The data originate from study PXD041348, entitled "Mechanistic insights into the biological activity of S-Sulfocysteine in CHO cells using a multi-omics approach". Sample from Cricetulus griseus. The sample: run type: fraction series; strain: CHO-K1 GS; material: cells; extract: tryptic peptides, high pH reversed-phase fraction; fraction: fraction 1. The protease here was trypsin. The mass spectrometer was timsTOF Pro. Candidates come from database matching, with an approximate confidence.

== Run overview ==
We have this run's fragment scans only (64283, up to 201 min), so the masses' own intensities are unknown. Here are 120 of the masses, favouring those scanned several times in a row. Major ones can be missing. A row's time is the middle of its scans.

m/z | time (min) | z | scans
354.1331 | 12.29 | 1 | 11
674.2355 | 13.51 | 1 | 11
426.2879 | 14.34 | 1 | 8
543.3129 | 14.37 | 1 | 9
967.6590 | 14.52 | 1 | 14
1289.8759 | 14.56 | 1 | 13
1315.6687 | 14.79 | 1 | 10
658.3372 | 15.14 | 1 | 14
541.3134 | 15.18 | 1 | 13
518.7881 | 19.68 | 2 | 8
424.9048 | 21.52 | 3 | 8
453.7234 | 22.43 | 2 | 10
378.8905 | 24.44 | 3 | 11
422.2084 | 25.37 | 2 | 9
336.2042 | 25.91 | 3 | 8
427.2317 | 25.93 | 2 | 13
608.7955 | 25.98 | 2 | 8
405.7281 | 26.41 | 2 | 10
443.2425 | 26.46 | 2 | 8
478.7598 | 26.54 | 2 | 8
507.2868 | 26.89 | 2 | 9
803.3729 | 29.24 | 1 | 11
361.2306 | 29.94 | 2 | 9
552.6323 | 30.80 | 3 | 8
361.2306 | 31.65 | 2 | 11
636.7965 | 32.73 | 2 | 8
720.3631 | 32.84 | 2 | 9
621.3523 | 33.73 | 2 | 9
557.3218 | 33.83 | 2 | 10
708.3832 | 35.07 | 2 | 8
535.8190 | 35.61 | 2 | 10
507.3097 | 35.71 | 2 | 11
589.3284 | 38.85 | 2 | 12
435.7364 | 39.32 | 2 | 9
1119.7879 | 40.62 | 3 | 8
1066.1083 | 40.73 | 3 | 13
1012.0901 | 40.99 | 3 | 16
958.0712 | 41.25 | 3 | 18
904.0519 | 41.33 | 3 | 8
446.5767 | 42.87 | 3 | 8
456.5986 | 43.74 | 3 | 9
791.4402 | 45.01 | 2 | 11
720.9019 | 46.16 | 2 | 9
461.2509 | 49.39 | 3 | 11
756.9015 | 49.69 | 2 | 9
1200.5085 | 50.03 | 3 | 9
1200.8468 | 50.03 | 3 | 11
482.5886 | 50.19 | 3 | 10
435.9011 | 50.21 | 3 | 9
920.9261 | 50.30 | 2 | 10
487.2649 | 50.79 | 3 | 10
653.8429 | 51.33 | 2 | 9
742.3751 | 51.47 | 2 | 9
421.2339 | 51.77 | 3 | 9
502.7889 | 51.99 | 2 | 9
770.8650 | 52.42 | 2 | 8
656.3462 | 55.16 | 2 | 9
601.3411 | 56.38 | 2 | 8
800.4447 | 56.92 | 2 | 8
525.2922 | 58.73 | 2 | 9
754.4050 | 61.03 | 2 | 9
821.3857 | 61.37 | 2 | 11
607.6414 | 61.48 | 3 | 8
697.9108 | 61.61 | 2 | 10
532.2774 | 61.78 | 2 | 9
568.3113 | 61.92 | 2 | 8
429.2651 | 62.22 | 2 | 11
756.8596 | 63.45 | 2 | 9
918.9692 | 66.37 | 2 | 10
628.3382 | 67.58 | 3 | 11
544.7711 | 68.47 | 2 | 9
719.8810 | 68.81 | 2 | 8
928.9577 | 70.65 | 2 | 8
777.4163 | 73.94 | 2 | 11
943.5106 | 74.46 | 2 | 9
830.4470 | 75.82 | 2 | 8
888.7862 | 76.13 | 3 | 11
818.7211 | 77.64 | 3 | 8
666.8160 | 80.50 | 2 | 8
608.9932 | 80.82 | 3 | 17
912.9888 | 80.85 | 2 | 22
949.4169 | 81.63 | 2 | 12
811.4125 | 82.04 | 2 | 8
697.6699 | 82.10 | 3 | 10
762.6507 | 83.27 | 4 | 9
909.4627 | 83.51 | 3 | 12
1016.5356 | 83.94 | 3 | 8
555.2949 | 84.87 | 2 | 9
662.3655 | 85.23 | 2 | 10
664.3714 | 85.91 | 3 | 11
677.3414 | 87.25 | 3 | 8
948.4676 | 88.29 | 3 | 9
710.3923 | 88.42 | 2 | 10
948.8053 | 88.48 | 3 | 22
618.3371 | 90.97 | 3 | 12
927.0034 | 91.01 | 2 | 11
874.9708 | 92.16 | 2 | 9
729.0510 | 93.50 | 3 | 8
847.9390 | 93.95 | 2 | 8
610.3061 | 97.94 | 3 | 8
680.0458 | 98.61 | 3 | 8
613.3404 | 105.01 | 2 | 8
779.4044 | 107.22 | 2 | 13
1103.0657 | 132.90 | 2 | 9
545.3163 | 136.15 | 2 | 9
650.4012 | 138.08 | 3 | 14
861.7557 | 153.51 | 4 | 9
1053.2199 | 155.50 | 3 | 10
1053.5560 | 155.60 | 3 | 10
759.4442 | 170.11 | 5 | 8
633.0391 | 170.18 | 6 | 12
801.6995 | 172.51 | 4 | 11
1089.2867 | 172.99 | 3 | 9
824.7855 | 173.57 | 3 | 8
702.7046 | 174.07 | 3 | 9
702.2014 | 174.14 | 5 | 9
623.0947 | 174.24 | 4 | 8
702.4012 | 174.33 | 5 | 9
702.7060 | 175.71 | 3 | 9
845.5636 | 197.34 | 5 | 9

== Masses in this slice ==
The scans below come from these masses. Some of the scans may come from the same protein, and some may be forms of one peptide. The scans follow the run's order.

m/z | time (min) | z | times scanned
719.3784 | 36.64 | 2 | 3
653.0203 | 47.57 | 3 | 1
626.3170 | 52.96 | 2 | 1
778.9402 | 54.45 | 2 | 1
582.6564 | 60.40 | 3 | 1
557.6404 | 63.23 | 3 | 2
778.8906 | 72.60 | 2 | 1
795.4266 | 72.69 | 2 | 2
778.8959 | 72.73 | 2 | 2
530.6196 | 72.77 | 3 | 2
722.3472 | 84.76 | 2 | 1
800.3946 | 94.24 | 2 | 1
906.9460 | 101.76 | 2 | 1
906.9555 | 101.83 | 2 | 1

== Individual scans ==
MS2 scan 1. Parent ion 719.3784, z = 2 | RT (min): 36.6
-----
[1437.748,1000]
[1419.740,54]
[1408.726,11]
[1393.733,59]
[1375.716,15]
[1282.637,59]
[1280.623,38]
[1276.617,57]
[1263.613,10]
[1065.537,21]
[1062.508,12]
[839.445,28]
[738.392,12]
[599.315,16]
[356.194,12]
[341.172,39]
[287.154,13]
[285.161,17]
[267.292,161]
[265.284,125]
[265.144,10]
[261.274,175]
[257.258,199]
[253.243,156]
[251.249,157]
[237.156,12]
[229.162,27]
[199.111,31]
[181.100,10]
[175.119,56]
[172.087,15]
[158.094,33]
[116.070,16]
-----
Match: [TMTpro]-ASSTSTPEPTR [90%]
From: Protein enabled homolog (Enah, A0A9J7G2B2)
Assignments: y1 (175.119), y5 (599.315), y10 (1062.508), b5 (738.392), b6 (839.445), b8 (1065.537), y1-NH3 (158.094), y3-NH3 (356.194), precursor (1437.748)

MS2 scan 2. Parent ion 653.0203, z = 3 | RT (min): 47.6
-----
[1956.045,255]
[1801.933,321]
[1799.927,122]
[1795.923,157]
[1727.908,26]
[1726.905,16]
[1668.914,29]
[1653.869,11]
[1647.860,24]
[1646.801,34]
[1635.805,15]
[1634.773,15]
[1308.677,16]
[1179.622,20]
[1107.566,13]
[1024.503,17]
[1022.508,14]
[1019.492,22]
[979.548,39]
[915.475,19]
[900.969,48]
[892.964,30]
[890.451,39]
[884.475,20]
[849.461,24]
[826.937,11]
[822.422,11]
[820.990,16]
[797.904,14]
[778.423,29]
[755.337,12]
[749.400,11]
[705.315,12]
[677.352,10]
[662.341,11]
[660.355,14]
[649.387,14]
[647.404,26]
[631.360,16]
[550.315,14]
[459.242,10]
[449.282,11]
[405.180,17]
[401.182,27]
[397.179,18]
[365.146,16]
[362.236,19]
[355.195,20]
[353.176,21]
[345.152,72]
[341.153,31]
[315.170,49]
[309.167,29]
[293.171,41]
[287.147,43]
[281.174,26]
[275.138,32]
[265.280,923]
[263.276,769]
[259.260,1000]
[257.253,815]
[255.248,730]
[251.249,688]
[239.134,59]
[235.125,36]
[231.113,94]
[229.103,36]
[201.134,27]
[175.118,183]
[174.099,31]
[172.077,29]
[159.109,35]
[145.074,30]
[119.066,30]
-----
Match: [TMTpro]-GSTVEAEQK[TMTpro]EDR [90%]
From: Protein enabled homolog (Enah, A0A9J7G2B2)
Assignments: y1 (175.118), y5 (979.548), y7 (1179.622), y8 (1308.677), b1 (362.236), b3 (550.315), b4 (649.387), b5 (778.423), b6 (849.461), y3-H2O (401.182)

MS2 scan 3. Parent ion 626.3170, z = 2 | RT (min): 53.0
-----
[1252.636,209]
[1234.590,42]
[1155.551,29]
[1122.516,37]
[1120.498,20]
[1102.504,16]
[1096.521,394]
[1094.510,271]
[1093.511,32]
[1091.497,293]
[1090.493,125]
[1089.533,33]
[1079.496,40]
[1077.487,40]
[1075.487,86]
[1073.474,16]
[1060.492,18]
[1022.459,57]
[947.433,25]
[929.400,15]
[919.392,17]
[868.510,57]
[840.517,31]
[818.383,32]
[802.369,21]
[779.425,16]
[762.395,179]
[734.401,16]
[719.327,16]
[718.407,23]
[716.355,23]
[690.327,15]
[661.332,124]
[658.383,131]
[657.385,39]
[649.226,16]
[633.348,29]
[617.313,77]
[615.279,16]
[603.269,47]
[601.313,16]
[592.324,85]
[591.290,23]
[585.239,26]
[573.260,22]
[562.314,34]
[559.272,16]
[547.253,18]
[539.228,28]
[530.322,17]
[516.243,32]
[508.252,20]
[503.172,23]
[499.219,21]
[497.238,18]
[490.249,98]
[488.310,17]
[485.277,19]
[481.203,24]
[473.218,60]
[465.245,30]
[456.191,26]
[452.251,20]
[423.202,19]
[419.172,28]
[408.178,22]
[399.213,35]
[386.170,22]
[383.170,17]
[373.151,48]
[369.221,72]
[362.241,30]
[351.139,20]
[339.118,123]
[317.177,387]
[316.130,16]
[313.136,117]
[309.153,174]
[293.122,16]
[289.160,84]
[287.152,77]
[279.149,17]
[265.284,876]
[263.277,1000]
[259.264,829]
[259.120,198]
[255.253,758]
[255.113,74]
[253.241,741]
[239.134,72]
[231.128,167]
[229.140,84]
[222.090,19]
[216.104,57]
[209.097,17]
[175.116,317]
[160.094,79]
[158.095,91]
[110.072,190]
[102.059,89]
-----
Match: [TMTpro]-EQAEWER [90%]
From: Protein enabled homolog (Enah, A0A9J7G2B2)
Assignments: y1 (175.116), y3 (490.249), y5 (690.327), y6 (818.383), b2 (562.314), b3 (633.348), b4 (762.395), y1-NH3 (158.095), y3-NH3 (473.218), b6-NH3 (1060.492), a4 (734.401), precursor-H2O^2+ (617.313)

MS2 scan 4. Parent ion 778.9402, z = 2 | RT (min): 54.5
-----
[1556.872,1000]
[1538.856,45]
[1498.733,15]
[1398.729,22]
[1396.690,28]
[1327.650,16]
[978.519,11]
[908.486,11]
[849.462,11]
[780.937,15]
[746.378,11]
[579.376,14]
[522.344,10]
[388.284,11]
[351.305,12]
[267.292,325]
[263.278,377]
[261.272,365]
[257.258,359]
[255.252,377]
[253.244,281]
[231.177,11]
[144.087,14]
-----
Compared with scan 2, this peptide measures about 400.17 Da lighter. Shared peaks include that scan's b6. Shifted by that mass: scan 2's y5 to 579.376 (y2 here), y8 to 908.486 (y5 here).
Match: [TMTpro]-GSTVEAEQK[TMTpro] [90%]
From: Protein enabled homolog (Enah, A0A9J7G2B2)
Assignments: y2 (579.376), y5 (908.486), b6 (849.462), b7 (978.519), precursor (1556.872)

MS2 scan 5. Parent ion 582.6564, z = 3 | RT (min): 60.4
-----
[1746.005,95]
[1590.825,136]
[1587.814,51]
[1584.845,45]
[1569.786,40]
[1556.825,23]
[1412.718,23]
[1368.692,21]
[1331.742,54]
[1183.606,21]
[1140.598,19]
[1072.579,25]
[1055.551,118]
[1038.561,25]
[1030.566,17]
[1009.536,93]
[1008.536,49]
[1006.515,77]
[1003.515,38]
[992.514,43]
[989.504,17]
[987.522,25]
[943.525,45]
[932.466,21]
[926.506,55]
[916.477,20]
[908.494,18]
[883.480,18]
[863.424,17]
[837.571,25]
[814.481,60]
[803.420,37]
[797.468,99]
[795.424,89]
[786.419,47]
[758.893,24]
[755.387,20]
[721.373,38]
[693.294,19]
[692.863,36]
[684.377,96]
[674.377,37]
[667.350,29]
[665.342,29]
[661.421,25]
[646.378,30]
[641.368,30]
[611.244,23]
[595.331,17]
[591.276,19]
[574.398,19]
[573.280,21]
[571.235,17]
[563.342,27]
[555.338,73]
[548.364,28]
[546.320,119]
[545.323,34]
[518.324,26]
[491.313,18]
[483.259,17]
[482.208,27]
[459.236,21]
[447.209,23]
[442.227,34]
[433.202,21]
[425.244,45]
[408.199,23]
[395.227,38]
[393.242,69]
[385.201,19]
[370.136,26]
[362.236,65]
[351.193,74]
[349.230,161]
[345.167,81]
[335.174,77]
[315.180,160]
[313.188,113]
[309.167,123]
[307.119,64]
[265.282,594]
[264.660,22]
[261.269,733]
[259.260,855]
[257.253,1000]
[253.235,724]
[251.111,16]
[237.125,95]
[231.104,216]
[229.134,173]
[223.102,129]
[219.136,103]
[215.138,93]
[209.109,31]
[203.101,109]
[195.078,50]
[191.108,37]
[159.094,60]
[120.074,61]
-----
Match: [TMTpro]-GPSQEELEIQRR [70%]
From: Protein enabled homolog (Enah, A0A9J7G2B2), if the peptide is right
Assignments: y6 (814.481), y7 (943.525), y8 (1072.579), y11^2+ (692.863), b1 (362.236), b3 (546.320), b4 (674.377), b5 (803.420), b6 (932.466), b11^2+ (786.419), y4-NH3 (555.338), y5-NH3 (684.377), y6-NH3 (797.468), y7-NH3 (926.506), y8-NH3 (1055.551), y9-NH3 (1183.606), a3 (518.324)

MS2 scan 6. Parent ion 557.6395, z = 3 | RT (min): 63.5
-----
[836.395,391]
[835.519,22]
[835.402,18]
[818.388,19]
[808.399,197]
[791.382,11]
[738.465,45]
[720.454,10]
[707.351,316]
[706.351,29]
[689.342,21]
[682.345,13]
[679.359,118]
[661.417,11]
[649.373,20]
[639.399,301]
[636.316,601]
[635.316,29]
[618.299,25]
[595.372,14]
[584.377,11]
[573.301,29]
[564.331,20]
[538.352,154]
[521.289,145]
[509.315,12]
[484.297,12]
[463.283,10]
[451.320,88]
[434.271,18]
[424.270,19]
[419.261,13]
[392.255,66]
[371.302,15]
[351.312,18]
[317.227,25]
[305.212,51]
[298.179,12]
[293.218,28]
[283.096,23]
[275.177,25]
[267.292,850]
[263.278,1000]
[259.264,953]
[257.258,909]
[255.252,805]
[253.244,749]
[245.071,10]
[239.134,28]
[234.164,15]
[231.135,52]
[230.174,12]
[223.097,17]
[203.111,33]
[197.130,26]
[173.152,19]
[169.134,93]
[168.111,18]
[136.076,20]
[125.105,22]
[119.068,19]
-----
Match: [TMTpro]-SEDAEPVTSK[TMTpro] [99%]
From: Protein enabled homolog (Enah, A0A9J7G2B2)
Assignments: y1 (451.320), y2 (538.352), y3 (639.399), y4 (738.465), y5 (835.519), b2 (521.289), b3 (636.316), b4 (707.351), b5 (836.395), y4-H2O (720.454), b3-H2O (618.299), b4-H2O (689.342), b5-H2O (818.388), a4 (679.359), a5 (808.399), tag ion (305.212)

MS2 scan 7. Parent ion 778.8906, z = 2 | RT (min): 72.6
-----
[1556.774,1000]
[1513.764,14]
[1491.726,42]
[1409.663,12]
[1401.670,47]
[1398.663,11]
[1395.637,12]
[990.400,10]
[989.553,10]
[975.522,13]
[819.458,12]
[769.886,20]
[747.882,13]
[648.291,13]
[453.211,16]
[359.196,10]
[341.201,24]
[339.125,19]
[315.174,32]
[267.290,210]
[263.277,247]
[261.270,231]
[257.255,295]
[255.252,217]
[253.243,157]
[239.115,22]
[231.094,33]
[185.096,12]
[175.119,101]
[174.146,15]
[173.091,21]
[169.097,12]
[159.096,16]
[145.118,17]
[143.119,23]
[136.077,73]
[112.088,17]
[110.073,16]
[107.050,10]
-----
Match: [TMTpro]-GVQTEGLDYDR [50%]
From: Protein enabled homolog (Enah, A0A9J7G2B2), if the peptide is right
Assignments: y1 (175.119), y3 (453.211), b5 (819.458), b7 (989.553), precursor-H2O^2+ (769.886), R-NH3 immonium (112.088), Y immonium (136.077)

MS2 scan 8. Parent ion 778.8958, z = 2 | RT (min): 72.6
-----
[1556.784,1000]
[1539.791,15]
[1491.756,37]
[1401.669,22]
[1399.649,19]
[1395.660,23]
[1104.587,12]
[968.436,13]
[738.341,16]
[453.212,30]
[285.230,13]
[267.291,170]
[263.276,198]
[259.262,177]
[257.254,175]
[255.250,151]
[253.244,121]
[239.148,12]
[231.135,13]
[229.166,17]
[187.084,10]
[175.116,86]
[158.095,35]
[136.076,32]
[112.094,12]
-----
Match: [TMTpro]-GVQTEGLDYDR [85%]
From: Protein enabled homolog (Enah, A0A9J7G2B2)
Assignments: y1 (175.116), y3 (453.212), y6 (738.341), y8 (968.436), b8 (1104.587), y1-NH3 (158.095), precursor (1556.784), Y immonium (136.076)

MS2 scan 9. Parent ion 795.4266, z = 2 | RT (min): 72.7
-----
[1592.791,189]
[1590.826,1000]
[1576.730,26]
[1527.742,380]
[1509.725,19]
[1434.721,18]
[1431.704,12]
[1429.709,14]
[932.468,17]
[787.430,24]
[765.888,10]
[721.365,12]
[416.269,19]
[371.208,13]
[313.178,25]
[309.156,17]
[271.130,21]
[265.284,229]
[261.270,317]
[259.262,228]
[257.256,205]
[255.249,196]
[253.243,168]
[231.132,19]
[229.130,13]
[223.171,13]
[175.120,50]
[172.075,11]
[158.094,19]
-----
Match: [TMTpro]-GPSQEELEIQR [80%]
From: Protein enabled homolog (Enah, A0A9J7G2B2), if the peptide is right
Assignments: y1 (175.120), y3 (416.269), y6 (787.430), b6 (932.468), y1-NH3 (158.094)

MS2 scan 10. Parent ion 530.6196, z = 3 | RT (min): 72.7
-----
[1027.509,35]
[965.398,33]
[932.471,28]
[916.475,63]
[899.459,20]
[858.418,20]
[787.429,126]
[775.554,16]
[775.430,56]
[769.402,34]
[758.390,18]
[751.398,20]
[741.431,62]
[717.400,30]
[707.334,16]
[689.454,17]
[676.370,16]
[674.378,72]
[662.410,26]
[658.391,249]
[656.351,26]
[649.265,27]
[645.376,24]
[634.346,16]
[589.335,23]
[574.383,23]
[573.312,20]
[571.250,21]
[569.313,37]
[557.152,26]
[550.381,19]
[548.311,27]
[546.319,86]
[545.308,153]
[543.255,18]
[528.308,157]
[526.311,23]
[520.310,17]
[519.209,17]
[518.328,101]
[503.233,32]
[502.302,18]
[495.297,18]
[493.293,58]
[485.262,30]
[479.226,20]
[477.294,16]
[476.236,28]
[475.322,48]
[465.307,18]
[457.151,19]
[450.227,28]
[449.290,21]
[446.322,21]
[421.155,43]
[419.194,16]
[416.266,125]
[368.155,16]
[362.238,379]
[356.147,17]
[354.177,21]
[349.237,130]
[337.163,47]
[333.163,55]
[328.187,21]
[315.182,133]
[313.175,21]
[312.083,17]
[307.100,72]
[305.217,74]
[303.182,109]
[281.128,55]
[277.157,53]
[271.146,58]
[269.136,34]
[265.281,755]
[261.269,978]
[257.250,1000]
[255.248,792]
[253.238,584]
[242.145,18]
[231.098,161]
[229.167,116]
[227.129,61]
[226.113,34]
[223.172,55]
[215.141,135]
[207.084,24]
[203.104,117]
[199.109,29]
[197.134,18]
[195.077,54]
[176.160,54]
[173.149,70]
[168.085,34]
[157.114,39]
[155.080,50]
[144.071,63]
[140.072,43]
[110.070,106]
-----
Match: [TMTpro]-GPSQEELEIQR [99%]
From: Protein enabled homolog (Enah, A0A9J7G2B2)
Assignments: y2 (303.182), y3 (416.266), y4 (545.308), y5 (658.391), y6 (787.429), y7 (916.475), b1 (362.238), b3 (546.319), b4 (674.378), b6 (932.471), y7-NH3 (899.459), y7-NH3^2+ (450.227), y8-NH3 (1027.509), b3-H2O (528.308), a3 (518.328), tag ion (305.217)

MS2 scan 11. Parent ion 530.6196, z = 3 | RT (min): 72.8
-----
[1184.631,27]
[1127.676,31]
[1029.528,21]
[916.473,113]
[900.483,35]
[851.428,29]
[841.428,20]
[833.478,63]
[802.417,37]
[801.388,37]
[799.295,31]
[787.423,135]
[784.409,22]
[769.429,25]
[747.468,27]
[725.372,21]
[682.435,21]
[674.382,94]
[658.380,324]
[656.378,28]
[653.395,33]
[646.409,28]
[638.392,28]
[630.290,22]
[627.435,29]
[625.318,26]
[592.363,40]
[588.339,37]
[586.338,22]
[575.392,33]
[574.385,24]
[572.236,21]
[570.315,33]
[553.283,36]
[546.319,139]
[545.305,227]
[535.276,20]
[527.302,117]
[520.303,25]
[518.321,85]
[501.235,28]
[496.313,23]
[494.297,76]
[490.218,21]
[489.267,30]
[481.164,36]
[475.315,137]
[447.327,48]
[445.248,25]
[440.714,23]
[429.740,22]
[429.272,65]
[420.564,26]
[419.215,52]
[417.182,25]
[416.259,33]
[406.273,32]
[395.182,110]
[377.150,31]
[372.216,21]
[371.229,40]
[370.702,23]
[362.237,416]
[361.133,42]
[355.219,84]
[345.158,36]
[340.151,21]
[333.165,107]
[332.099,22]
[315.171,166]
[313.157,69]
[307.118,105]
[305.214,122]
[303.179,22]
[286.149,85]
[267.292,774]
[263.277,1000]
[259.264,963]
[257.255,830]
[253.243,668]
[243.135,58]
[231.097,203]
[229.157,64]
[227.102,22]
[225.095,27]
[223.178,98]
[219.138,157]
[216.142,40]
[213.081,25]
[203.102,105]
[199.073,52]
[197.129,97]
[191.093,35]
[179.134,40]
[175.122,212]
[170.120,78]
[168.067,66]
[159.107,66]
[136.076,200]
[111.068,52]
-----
Same precursor as scan 10 and at about the same time. Recurring here: that scan's b3, b4, y2, y3, y4, y5, y6 and y7.
Match: [TMTpro]-GPSQEELEIQR [99%]
From: Protein enabled homolog (Enah, A0A9J7G2B2)
Assignments: y1 (175.122), y2 (303.179), y3 (416.259), y4 (545.305), y5 (658.380), y6 (787.423), y7 (916.473), b1 (362.237), b3 (546.319), b4 (674.382), y2-NH3 (286.149), y4-H2O (527.302), y6-H2O (769.429), b4-H2O (656.378), a3 (518.321), tag ion (305.214)

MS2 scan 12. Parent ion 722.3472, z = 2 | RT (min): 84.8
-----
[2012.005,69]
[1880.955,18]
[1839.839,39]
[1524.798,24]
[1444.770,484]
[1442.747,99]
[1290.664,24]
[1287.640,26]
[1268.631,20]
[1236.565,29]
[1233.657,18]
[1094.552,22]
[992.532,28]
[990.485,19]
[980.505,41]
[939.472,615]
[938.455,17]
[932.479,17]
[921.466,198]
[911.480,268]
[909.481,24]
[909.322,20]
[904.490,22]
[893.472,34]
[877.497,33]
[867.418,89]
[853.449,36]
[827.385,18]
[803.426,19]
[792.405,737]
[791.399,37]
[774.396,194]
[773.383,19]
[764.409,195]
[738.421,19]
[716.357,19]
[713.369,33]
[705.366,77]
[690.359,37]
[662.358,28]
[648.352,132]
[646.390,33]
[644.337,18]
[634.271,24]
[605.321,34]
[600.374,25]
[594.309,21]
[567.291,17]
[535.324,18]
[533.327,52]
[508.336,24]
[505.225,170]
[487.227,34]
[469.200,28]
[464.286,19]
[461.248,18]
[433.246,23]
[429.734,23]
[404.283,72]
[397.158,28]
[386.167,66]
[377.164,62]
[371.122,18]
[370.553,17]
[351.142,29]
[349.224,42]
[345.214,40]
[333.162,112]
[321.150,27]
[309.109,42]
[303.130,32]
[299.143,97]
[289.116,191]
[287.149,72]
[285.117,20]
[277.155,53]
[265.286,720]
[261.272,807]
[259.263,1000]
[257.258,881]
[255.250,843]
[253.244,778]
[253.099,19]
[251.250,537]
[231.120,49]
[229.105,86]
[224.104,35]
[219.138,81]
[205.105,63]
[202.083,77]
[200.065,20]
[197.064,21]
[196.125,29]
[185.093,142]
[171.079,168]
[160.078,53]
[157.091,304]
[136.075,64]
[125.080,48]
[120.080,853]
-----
Match: [TMTpro]-VEDGSFPSGGST [99%]
From: Protein enabled homolog (Enah, A0A9J7G2B2)
Assignments: y6 (505.225), b1 (404.283), b2 (533.327), b3 (648.352), b5 (792.405), b6 (939.472), y4-H2O (303.130), b5-H2O (774.396), b6-H2O (921.466), a5 (764.409), a6 (911.480), int. SGG (202.083), int. SGGS (289.116), int. PSGGS (386.167), F immonium (120.080)

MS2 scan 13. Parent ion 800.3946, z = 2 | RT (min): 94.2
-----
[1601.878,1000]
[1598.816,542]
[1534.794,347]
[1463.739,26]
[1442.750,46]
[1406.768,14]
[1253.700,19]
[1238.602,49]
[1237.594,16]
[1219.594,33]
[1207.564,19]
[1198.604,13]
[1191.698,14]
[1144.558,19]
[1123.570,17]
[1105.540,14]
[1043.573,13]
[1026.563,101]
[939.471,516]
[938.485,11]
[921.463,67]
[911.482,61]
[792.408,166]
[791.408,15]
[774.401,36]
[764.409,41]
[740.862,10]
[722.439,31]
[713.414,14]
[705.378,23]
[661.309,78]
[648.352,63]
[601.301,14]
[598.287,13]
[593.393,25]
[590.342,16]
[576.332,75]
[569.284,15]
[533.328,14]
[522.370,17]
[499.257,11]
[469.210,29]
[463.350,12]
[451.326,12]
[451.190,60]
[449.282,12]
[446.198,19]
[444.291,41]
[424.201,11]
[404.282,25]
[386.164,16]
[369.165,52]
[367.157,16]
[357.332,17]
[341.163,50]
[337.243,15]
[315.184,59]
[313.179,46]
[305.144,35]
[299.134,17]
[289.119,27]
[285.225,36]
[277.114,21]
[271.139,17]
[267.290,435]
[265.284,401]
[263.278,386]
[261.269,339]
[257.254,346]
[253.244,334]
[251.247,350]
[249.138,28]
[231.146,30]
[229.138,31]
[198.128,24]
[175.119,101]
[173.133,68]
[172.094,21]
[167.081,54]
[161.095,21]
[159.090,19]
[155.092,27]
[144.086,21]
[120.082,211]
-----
Against scan 12, this peptide measures about 156.09 Da heavier. The peaks in common include scan 12's b1, b2, b3, b5 and b6. Moved by the same mass: scan 12's y6 to 661.309 (y8 here).
Match: [TMTpro]-VEDGSFPSGGSTVG [99%]
From: Protein enabled homolog (Enah, A0A9J7G2B2)
Assignments: y8 (661.309), b1 (404.282), b2 (533.328), b3 (648.352), b4 (705.378), b5 (792.408), b6 (939.471), b8 (1123.570), b10 (1237.594), b5-H2O (774.401), b6-H2O (921.463), b8-H2O (1105.540), b10-H2O (1219.594), a5 (764.409), a6 (911.482), F immonium (120.082)

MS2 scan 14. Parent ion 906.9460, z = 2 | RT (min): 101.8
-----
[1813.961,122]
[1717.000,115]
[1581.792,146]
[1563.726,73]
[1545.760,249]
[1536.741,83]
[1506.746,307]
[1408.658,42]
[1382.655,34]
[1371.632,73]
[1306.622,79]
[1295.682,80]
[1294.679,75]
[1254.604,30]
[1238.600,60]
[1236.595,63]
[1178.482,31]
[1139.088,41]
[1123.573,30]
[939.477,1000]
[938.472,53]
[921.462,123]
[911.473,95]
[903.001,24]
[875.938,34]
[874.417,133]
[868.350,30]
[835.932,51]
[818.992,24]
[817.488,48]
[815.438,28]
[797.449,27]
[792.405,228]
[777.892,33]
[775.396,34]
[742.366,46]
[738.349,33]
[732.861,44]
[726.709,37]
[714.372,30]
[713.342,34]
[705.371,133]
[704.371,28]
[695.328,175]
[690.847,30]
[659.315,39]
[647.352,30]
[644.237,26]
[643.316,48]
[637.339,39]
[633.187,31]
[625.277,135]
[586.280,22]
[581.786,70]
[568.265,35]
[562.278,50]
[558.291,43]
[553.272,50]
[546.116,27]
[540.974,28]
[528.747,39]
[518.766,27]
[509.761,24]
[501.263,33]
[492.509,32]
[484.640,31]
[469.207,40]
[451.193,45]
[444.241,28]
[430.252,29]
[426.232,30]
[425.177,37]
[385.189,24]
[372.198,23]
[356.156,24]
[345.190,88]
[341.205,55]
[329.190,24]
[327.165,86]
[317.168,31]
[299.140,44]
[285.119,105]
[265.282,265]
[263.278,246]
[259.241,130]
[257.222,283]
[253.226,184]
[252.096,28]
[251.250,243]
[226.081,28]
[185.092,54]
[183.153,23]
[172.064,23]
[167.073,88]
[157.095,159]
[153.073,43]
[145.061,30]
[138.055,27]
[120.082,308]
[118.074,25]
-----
Against scan 13, this peptide measures about 213.10 Da heavier. The peaks in common include that scan's b4, b5, b6 and b8. Moved by the same mass: that scan's y8 to 874.417 (y10 here).
Match: [TMTpro]-VEDGSFPSGGSTVGVN [65%]
From: Protein enabled homolog (Enah, A0A9J7G2B2), if the peptide is right
Assignments: y10 (874.417), b4 (705.371), b5 (792.405), b6 (939.477), b8 (1123.573), b14 (1581.792), y6-H2O (558.291), b6-H2O (921.462), b11-H2O (1306.622), b13-H2O (1506.746), F immonium (120.082)

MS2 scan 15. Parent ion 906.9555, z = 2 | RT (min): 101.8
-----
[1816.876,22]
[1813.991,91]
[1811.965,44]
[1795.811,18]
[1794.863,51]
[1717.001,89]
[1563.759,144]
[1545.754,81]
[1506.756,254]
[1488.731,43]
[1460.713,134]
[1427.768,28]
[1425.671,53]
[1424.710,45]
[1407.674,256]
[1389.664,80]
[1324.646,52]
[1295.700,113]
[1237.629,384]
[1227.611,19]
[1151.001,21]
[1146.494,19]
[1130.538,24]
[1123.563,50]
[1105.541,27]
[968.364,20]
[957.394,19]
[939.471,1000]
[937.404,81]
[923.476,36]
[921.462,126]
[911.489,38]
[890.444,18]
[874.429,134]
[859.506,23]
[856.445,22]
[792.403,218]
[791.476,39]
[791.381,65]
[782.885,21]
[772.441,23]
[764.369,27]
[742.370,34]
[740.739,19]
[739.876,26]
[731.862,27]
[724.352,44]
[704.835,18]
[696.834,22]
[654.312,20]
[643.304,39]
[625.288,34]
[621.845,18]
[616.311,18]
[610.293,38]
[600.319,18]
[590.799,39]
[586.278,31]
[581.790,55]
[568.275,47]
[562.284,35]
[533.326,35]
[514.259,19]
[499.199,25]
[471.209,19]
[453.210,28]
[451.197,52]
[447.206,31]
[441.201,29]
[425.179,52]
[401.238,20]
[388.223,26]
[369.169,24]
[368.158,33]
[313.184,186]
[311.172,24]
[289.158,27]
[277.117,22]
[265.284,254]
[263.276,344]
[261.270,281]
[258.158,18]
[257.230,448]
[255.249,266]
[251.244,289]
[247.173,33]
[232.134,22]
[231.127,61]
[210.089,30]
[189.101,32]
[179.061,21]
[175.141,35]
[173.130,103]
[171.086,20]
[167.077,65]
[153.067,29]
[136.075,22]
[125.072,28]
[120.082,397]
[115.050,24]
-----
Against scan 13, the neutral mass is about 213.12 Da heavier. Recurring here: scan 13's b2, b5, b6 and b8. Moved by the same mass: that scan's y8 to 874.429 (y10 here).
Match: [TMTpro]-VEDGSFPSGGSTVGVN [60%]
From: Protein enabled homolog (Enah, A0A9J7G2B2), if the peptide is right
Assignments: y4 (388.223), y10 (874.429), b2 (533.326), b5 (792.403), b6 (939.471), b8 (1123.563), b11 (1324.646), b12 (1425.671), y1-H2O (115.050), b6-H2O (921.462), b8-H2O (1105.541), b12-H2O (1407.674), b13-H2O (1506.756), b14-H2O (1563.759), F immonium (120.082)

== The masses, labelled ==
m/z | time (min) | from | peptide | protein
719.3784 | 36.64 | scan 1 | [TMTpro]-ASSTSTPEPTR | Enah
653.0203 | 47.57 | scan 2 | [TMTpro]-GSTVEAEQK[TMTpro]EDR | Enah
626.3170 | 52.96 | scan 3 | [TMTpro]-EQAEWER | Enah
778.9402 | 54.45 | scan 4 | [TMTpro]-GSTVEAEQK[TMTpro] | Enah
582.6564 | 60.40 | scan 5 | [TMTpro]-GPSQEELEIQRR (uncertain) | Enah, if the peptide is right
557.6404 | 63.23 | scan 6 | [TMTpro]-SEDAEPVTSK[TMTpro] | Enah
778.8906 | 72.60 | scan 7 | [TMTpro]-GVQTEGLDYDR (only a guess) | Enah, if the peptide is right
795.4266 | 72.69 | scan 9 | [TMTpro]-GPSQEELEIQR (uncertain) | Enah, if the peptide is right
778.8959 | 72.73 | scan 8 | [TMTpro]-GVQTEGLDYDR | Enah
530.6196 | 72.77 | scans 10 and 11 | [TMTpro]-GPSQEELEIQR | Enah
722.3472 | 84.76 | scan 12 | [TMTpro]-VEDGSFPSGGST | Enah
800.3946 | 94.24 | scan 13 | [TMTpro]-VEDGSFPSGGSTVG | Enah
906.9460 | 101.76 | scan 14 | [TMTpro]-VEDGSFPSGGSTVGVN (uncertain) | Enah, if the peptide is right
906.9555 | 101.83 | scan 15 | [TMTpro]-VEDGSFPSGGSTVGVN (uncertain) | Enah, if the peptide is right

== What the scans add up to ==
- Scans 1, 2, 3, 4, 6, 8, 10, 11, 12 and 13: 9 peptides of Protein enabled homolog (Enah, A0A9J7G2B2). These scans cover residues 203-213, 295-301, 678-691, 733-765 and 797-807 of its 841 residues. Scans 5, 7, 9, 14 and 15 may belong here too.